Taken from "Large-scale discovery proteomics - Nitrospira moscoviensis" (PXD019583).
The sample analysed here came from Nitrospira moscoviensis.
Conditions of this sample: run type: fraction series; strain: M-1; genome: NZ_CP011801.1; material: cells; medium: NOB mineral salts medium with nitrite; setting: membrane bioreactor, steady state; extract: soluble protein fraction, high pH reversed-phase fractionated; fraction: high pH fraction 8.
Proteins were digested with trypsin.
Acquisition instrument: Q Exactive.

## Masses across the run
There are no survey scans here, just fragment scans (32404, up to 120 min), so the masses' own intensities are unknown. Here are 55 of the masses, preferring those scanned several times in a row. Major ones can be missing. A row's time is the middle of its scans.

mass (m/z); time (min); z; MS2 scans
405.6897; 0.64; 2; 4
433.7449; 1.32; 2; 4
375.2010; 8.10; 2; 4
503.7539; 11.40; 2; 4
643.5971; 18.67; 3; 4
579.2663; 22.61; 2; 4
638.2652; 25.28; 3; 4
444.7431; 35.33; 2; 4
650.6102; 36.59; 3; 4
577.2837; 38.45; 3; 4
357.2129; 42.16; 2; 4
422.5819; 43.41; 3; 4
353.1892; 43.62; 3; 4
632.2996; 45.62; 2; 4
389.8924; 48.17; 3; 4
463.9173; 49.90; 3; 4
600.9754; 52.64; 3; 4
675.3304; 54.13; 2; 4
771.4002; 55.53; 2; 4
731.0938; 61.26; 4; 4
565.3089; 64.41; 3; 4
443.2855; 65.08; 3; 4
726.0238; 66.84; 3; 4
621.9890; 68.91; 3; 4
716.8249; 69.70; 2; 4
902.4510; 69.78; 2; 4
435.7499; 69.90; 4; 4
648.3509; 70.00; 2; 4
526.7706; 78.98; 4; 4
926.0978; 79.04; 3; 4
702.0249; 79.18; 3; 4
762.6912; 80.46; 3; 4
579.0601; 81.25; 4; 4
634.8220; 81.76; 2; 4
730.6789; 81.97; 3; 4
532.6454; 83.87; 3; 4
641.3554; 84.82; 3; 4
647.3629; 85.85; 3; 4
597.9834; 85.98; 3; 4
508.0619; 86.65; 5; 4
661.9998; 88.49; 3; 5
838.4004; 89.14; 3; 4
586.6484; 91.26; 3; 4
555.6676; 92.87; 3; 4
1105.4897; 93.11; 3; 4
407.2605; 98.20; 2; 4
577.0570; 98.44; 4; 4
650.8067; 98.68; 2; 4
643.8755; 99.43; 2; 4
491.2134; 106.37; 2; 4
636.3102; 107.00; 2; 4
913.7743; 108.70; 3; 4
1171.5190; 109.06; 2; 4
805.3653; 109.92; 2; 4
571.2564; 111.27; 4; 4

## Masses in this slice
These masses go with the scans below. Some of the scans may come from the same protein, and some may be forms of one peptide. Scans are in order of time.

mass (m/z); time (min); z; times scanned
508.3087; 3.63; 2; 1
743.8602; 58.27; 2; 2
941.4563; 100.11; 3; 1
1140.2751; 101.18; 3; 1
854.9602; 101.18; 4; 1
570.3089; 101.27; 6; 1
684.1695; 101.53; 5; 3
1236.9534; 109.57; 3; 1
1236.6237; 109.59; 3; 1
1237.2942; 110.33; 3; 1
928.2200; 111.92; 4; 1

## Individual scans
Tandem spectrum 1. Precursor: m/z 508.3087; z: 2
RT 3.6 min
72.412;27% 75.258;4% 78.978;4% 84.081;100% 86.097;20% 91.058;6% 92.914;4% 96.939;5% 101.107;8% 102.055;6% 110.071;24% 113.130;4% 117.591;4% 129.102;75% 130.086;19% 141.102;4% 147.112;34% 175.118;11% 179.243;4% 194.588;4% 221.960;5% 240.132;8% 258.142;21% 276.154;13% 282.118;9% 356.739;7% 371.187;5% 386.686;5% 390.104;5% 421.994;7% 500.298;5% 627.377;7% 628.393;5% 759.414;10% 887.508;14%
Possible peptides:
- KKQELIEK: 99%
Ions assigned:
84.081  imm K-NH3
86.097  imm L/I
101.107  a(1)+
102.055  imm E
129.102  y(1)-H2O+
130.086  y(1)-NH3+
147.112  y(1)+
258.142  y(2)-H2O+
276.154  y(2)+
371.187  QEL internal
627.377  b(5)+
759.414  y(6)+
887.508  y(7)+

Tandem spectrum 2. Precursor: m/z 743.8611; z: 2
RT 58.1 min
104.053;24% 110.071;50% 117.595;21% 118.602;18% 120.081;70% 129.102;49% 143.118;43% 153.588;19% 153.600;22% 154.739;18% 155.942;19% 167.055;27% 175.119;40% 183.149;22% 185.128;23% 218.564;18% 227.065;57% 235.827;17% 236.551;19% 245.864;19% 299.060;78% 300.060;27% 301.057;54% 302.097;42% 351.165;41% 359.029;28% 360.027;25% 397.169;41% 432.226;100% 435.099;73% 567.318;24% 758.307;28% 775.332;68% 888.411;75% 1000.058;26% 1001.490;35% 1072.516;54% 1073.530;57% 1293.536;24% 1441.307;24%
Possible peptides:
- EDGIALINNDGPMK: 90%
Ions assigned:
104.053  imm M
129.102  y(1)-H2O+
227.065  b(2)-H2O+
302.097  b(3)+
397.169  b(4)-H2O+
432.226  y(4)+
758.307  y(7)-NH3+
775.332  y(7)+
888.411  y(8)+
1001.490  y(9)+
1072.516  y(10)+

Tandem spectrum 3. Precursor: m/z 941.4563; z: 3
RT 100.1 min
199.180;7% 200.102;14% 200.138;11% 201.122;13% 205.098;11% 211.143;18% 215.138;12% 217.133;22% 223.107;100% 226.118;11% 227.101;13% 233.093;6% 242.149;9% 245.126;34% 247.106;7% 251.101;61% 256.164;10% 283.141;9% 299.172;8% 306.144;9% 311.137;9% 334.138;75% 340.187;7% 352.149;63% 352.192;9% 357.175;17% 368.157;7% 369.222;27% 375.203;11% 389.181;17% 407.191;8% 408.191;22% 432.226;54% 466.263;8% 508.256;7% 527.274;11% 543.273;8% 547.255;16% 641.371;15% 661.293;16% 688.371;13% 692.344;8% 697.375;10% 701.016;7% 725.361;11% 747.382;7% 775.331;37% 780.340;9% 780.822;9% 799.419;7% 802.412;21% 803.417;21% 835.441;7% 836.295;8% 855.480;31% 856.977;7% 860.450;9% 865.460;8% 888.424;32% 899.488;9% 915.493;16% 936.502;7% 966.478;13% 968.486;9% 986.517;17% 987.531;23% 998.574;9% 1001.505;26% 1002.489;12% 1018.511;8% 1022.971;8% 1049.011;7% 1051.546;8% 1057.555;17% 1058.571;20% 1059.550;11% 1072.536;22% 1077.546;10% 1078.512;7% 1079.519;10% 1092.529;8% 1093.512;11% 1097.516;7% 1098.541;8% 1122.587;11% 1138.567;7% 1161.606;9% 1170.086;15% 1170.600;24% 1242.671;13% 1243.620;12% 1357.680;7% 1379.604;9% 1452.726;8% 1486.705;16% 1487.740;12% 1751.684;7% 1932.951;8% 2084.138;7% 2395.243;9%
Possible peptides:
- SYTMPFYFGLKEDGIALINNDGPMK picked at isotope +1: 99%
Ions assigned:
223.107  a(2)+
233.093  b(2)-H2O+
242.149  GIA internal
251.101  b(2)+
334.138  b(3)-H2O+
352.149  b(3)+
357.175  DGIA internal
368.157  YFG internal
375.203  y(3)+
408.191  PFY internal
432.226  y(4)+
547.255  y(5)+
661.293  y(6)+
725.361  PFYFGL internal
775.331  y(7)+
888.424  y(8)+
1001.505  y(9)+
1072.536  y(10)+
1170.086  y(21)++
1242.671  y(12)+
1357.680  y(13)+
1486.705  y(14)+

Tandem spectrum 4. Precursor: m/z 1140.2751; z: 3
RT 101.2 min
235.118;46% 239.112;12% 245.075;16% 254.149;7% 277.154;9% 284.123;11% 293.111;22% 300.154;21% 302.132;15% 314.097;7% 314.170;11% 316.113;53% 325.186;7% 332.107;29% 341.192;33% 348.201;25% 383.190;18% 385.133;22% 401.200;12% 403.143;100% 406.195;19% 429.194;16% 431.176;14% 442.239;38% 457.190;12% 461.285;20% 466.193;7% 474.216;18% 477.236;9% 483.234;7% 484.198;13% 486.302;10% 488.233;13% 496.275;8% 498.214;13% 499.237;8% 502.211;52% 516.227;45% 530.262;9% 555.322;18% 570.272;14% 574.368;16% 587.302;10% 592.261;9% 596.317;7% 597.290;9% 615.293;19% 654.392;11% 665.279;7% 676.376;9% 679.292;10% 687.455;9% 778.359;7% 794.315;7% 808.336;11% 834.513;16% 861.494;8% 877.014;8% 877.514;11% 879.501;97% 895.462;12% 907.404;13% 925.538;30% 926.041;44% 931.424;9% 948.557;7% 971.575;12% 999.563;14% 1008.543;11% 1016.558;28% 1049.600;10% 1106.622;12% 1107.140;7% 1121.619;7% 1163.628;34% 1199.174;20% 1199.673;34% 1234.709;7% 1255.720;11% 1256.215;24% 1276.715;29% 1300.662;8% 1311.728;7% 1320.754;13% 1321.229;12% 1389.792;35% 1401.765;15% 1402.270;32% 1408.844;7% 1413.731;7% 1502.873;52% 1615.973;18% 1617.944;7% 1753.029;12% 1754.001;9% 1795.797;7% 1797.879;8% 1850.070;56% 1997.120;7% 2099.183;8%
Possible peptides:
- VSDEAIYEIGEITFPHIIIIFHPQVITHGK picked at isotope +2: 99%
Ions assigned:
235.118  PH internal
239.112  TH internal
245.075  DE internal
277.154  IY internal
284.123  b(3)-H2O+
293.111  YE internal
300.154  EIG internal
302.132  b(3)+
314.097  SDE-H2O internal
314.170  EAI internal
316.113  DEA internal
325.186  PQV internal
332.107  SDE internal
341.192  y(3)+
348.201  PHI internal
401.200  GEIT internal
403.143  SDEA internal
406.195  IYE internal
429.194  DEAI internal
431.176  b(4)+
442.239  y(4)+
461.285  PHII internal
474.216  a(5)+
477.236  EAIY internal
483.234  TFPH internal
484.198  b(5)-H2O+
502.211  b(5)+
555.322  y(5)+
574.368  PHIII internal
587.302  a(6)+
597.290  b(6)-H2O+
615.293  b(6)+
654.392  y(6)+
676.376  PQVITH internal
687.455  PHIIII internal
778.359  b(7)+
861.494  y(8)-H2O+
877.014  y(15)++
877.514  y(15)++ iso1
879.501  y(8)+
907.404  b(8)+
925.538  y(16)++
926.041  y(16)++ iso1
1016.558  y(9)+
1049.600  y(18)++
1163.628  y(10)+
1199.174  y(21)++
1199.673  y(21)++ iso1
1255.720  y(22)++
1256.215  y(22)++ iso1
1276.715  y(11)+
1311.728  y(23)-NH3++
1389.792  y(12)+
1401.765  y(24)++
1402.270  y(24)++ iso1
1502.873  y(13)+
1615.973  y(14)+
1753.029  y(15)+
1850.070  y(16)+
1997.120  y(17)+

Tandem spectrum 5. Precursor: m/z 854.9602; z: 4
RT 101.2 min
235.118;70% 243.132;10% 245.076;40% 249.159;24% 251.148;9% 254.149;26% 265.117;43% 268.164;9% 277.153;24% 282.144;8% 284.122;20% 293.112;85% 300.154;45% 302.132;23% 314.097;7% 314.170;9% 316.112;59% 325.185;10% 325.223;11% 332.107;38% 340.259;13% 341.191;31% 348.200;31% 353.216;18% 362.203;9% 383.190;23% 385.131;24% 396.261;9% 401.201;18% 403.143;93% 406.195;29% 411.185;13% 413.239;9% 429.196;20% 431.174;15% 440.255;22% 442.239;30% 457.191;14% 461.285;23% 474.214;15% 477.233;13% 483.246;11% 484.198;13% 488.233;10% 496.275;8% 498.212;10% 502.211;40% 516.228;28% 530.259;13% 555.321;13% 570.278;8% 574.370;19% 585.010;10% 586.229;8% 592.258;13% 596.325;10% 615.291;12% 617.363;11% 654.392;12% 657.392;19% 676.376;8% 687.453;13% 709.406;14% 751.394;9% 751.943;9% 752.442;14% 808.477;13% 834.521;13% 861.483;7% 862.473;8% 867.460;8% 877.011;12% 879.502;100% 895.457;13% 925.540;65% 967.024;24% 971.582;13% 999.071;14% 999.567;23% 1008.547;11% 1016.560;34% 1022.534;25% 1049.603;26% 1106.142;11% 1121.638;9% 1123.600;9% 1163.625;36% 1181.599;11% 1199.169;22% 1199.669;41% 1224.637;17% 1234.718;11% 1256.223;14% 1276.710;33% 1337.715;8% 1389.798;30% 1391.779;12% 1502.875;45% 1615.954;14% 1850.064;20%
Possible peptides:
- VSDEAIYEIGEITFPHIIIIFHPQVITHGK: 99%
Ions assigned:
282.144  EIG-H2O internal
284.122  b(3)-H2O+
300.154  EIG internal
302.132  b(3)+
314.097  SDE-H2O internal
314.170  EAI internal
316.112  DEA internal
325.185  PQV internal
332.107  SDE internal
340.259  III internal
341.191  y(3)+
348.200  PHI internal
362.203  ITF internal
401.201  GEIT internal
403.143  SDEA internal
406.195  IYE internal
413.239  IGEI internal
429.196  DEAI internal
431.174  b(4)+
440.255  y(8)++
442.239  y(4)+
461.285  PHII internal
474.214  a(5)+
477.233  EAIY internal
484.198  b(5)-H2O+
502.211  b(5)+
555.321  y(5)+
574.370  PHIII internal
585.010  y(15)+++
615.291  b(6)+
617.363  y(16)+++
654.392  y(6)+
676.376  PQVITH internal
687.453  PHIIII internal
751.943  y(13)++
752.442  y(13)++ iso1
808.477  y(14)++
861.483  y(8)-H2O+
862.473  y(8)-NH3+
877.011  y(15)++
879.502  y(8)+
925.540  y(16)++
999.071  y(17)++
999.567  y(17)++ iso1
1016.560  y(9)+
1049.603  y(18)++
1106.142  y(19)++
1163.625  y(10)+
1199.169  y(21)++
1199.669  y(21)++ iso1
1276.710  y(11)+
1389.798  y(12)+
1502.875  y(13)+
1615.954  y(14)+
1850.064  y(16)+

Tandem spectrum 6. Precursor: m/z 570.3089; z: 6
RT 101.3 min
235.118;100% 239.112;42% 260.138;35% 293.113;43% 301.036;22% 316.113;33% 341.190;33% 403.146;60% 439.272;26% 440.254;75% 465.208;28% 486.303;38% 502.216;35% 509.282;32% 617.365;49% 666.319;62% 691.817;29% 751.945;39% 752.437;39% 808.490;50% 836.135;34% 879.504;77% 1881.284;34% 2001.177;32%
Same neutral mass as scan 5, at another charge and at about the same time. Shared peaks include scan 5's b(5)+, y(3)+, y(8)+, y(8)++, y(13)++, y(14)++ and y(16)+++.
Possible peptides:
- VSDEAIYEIGEITFPHIIIIFHPQVITHGK: 60%
Ions assigned:
316.113  DEA internal
341.190  y(3)+
403.146  SDEA internal
440.254  y(8)++
502.216  b(5)+
617.365  y(16)+++
751.945  y(13)++
808.490  y(14)++
879.504  y(8)+

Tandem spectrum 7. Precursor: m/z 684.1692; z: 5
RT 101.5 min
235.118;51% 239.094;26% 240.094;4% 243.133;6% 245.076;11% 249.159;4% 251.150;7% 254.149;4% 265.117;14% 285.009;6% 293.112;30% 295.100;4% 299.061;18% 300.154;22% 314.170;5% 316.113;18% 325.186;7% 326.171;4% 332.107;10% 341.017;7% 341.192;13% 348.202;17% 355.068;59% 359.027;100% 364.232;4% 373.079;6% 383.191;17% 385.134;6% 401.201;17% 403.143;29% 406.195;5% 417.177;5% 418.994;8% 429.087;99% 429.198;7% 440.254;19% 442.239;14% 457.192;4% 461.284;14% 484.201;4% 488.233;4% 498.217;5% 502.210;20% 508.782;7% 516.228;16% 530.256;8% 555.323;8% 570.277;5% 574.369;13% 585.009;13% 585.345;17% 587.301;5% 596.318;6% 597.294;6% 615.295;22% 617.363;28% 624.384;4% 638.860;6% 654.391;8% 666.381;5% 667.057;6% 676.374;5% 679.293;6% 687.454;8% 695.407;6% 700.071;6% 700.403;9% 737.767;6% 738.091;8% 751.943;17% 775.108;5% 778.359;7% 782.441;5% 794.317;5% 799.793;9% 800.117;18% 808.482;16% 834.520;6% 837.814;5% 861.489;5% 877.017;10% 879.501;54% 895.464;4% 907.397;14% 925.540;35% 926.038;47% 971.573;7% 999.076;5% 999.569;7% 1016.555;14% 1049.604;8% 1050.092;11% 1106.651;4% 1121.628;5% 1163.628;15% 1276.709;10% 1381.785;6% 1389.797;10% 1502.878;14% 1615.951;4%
The same neutral mass as scan 5, at another charge and at about the same time. Shared peaks include scan 5's y(14)+, y(14)++, y(15)++, y(15)+++, y(16)++, y(16)+++, y(17)++ and y(18)++.
Possible peptides:
- VSDEAIYEIGEITFPHIIIIFHPQVITHGK: 99%
Ions assigned:
300.154  EIG internal
314.170  EAI internal
316.113  DEA internal
325.186  PQV internal
332.107  SDE internal
341.192  y(3)+
348.202  PHI internal
364.232  HII internal
401.201  GEIT internal
403.143  SDEA internal
406.195  IYE internal
429.198  DEAI internal
440.254  y(8)++
442.239  y(4)+
461.284  PHII internal
484.201  b(5)-H2O+
502.210  b(5)+
508.782  y(9)++
555.323  y(5)+
574.369  PHIII internal
585.009  y(15)+++
585.345  y(15)+++ iso1
587.301  a(6)+
615.295  b(6)+
617.363  y(16)+++
638.860  y(11)++
654.391  y(6)+
666.381  y(17)+++
676.374  PQVITH internal
687.454  PHIIII internal
695.407  y(12)++
700.071  y(18)+++
700.403  y(18)+++ iso1
737.767  y(19)+++
751.943  y(13)++
778.359  b(7)+
782.441  y(7)+
799.793  y(21)+++
808.482  y(14)++
861.489  y(8)-H2O+
877.017  y(15)++
879.501  y(8)+
907.397  b(8)+
925.540  y(16)++
926.038  y(16)++ iso1
999.076  y(17)++
999.569  y(17)++ iso1
1016.555  y(9)+
1049.604  y(18)++
1163.628  y(10)+
1276.709  y(11)+
1389.797  y(12)+
1502.878  y(13)+
1615.951  y(14)+

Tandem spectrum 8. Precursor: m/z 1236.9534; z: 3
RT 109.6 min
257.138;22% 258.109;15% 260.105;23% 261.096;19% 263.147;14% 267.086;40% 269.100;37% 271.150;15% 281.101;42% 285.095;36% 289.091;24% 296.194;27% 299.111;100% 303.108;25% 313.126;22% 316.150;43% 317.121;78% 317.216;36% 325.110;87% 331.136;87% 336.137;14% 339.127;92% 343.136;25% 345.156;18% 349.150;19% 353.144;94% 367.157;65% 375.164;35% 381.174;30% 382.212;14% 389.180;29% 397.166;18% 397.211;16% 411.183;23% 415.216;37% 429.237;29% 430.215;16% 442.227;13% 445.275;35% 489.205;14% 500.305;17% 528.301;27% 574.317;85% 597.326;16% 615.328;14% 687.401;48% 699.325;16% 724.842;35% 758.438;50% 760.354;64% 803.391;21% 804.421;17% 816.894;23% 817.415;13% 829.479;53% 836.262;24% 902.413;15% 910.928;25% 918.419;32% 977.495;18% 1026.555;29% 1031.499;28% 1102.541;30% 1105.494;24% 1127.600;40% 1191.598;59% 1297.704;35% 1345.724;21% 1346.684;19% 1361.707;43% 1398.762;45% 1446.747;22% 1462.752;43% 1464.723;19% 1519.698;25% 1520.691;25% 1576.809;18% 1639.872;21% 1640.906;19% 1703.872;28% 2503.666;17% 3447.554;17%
Possible peptides:
- ISLDVSGMDLATNMALMGAIGAITGLTNM[+15.9949]AALEQAVK picked at isotope +1: 99%
Ions assigned:
260.105  MGA internal
296.194  b(3)-H2O+
316.150  SLD internal
317.216  y(3)+
415.216  SLDV internal
429.237  b(4)+
442.227  ALEQ internal
445.275  y(4)+
500.305  a(5)+
528.301  b(5)+
574.317  y(5)+
597.326  b(6)-H2O+
615.328  b(6)+
687.401  y(6)+
758.438  y(7)+
803.391  b(8)+
829.479  y(8)+
918.419  b(9)+
1026.555  y(10)-CH4SO+
1031.499  b(10)+
1102.541  b(11)+
1127.600  y(11)-CH4SO+
1191.598  y(11)+
1297.704  y(13)-CH4SO+
1361.707  y(13)+
1462.752  y(14)+
1519.698  b(15)+
1520.691  b(15)+ iso1
1703.872  y(17)+

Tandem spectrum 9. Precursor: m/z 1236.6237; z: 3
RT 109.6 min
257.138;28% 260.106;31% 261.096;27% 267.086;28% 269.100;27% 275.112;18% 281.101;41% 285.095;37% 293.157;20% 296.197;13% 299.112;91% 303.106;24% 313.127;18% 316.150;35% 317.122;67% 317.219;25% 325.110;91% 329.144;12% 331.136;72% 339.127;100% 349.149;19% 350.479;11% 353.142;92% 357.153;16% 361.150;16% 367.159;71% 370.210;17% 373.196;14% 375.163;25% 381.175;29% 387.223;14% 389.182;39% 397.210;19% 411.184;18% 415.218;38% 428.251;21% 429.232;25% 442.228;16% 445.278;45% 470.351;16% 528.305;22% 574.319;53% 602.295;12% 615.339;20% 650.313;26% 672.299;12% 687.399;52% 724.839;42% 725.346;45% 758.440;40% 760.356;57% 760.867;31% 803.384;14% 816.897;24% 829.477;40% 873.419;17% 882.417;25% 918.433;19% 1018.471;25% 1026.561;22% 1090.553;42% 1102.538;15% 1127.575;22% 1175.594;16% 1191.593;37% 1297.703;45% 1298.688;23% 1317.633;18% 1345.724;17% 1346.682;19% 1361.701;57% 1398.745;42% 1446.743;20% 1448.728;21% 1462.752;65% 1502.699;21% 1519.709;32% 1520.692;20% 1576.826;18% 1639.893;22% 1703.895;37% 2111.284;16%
Possible peptides:
- ISLDVSGMDLATNMALMGAIGAITGLTNM[+15.9949]AALEQAVK: 99%
Ions assigned:
260.106  MGA internal
296.197  b(3)-H2O+
316.150  SLD internal
317.219  y(3)+
329.144  EQA internal
415.218  SLDV internal
428.251  y(4)-NH3+
429.232  b(4)+
442.228  ALEQ internal
445.278  y(4)+
528.305  b(5)+
574.319  y(5)+
615.339  b(6)+
687.399  y(6)+
758.440  y(7)+
803.384  b(8)+
829.477  y(8)+
918.433  b(9)+
1026.561  y(10)-CH4SO+
1090.553  y(10)+
1102.538  b(11)+
1191.593  y(11)+
1297.703  y(13)-CH4SO+
1317.633  b(13)+
1361.701  y(13)+
1462.752  y(14)+
1502.699  b(15)-NH3+
1519.709  b(15)+
1639.893  y(17)-CH4SO+
1703.895  y(17)+

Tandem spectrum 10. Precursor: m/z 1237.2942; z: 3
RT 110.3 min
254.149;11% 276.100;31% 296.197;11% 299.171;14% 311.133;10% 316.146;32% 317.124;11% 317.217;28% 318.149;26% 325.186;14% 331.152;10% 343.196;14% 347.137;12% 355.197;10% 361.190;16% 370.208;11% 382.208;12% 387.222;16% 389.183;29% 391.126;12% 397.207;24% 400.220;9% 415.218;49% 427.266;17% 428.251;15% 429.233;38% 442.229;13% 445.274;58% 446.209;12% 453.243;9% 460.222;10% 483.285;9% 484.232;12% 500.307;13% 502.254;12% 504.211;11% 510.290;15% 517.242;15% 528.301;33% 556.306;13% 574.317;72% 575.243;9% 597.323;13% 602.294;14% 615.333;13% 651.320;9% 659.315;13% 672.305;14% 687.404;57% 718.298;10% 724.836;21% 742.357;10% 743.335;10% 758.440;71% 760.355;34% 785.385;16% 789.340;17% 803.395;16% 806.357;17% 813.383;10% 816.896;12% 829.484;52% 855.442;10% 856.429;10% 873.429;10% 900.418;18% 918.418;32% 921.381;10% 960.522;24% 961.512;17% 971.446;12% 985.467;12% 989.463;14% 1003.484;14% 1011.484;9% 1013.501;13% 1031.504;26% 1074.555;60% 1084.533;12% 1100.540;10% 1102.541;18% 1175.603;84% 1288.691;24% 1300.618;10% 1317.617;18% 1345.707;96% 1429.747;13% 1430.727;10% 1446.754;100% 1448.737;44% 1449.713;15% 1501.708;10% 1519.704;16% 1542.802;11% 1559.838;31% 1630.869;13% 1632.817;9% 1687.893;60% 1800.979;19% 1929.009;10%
Possible peptides:
- ISLDVSGMDLATNMALM[+15.9949]GAIGAITGLTNMAALEQAVK picked at isotope +2: 99%
Ions assigned:
276.100  SGM internal
296.197  b(3)-H2O+
299.171  QAV internal
316.146  SLD internal
317.124  NMA internal
317.217  y(3)+
318.149  LM[+15.9949]G internal
343.196  GAIT internal
347.137  TNM internal
389.183  ALM[+15.9949]G internal
391.126  SGMD internal
400.220  LATN internal
415.218  SLDV internal
427.266  y(4)-H2O+
428.251  y(4)-NH3+
429.233  b(4)+
442.229  ALEQ internal
445.274  y(4)+
460.222  LTNM internal
500.307  a(5)+
510.290  b(5)-H2O+
528.301  b(5)+
556.306  y(5)-H2O+
574.317  y(5)+
597.323  b(6)-H2O+
615.333  b(6)+
687.404  y(6)+
758.440  y(7)+
785.385  b(8)-H2O+
803.395  b(8)+
900.418  b(9)-H2O+
918.418  b(9)+
960.522  y(9)+
1013.501  b(10)-H2O+
1031.504  b(10)+
1074.555  y(10)+
1084.533  b(11)-H2O+
1102.541  b(11)+
1175.603  y(11)+
1288.691  y(12)+
1317.617  b(13)+
1345.707  y(13)+
1446.754  y(14)+
1501.708  b(15)-H2O+
1519.704  b(15)+
1542.802  y(15)-NH3+
1559.838  y(15)+
1630.869  y(16)+
1687.893  y(17)+
1800.979  y(18)+

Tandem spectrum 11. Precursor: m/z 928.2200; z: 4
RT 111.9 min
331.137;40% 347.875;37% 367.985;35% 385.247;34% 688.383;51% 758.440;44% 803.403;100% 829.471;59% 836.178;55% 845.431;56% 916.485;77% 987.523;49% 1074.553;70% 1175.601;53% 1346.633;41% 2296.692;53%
Possible peptides:
- ISLDVSGMDLATNM[+15.9949]ALMGAIGAITGLTNMAALEQAVK picked at isotope +2: 20%
- ISLDVSGMDLATNMALM[+15.9949]GAIGAITGLTNMAALEQAVK picked at isotope +2: 20%
- ISLDVSGM[+15.9949]DLATNMALMGAIGAITGLTNMAALEQAVK picked at isotope +2: 15%
The peaks do not settle the modification site.
Ions assigned (top candidate):
758.440  y(7)+
829.471  y(8)+
1074.553  y(10)+
1175.601  y(11)+

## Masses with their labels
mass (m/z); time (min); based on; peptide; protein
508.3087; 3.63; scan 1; KKQELIEK; forC
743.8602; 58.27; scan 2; EDGIALINNDGPMK; forC
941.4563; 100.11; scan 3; SYTMPFYFGLKEDGIALINNDGPMK picked at isotope +1; forC
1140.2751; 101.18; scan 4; VSDEAIYEIGEITFPHIIIIFHPQVITHGK picked at isotope +2; forC
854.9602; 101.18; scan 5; VSDEAIYEIGEITFPHIIIIFHPQVITHGK; forC
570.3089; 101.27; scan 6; VSDEAIYEIGEITFPHIIIIFHPQVITHGK (uncertain); forC, if the peptide is right
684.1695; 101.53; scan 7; VSDEAIYEIGEITFPHIIIIFHPQVITHGK; forC
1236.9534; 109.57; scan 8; ISLDVSGMDLATNMALMGAIGAITGLTNM[+15.9949]AALEQAVK picked at isotope +1; forC
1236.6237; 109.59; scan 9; ISLDVSGMDLATNMALMGAIGAITGLTNM[+15.9949]AALEQAVK; forC
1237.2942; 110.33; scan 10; ISLDVSGMDLATNMALM[+15.9949]GAIGAITGLTNMAALEQAVK picked at isotope +2; forC
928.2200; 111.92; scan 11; ISLDVSGMDLATNM[+15.9949]ALMGAIGAITGLTNMAALEQAVK picked at isotope +2 (only a guess); forC, if the peptide is right

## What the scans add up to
- Scans 1, 2, 3, 4, 5, 7, 8, 9 and 10: 5 peptides of 2-oxoglutarate:ferredoxin oxidoreductase, gamma subunit (forC, A0A0K2G856). These scans cover residues 56-110, 134-170 and 197-204 of its 239 residues. Scans 6 and 11 may belong here too.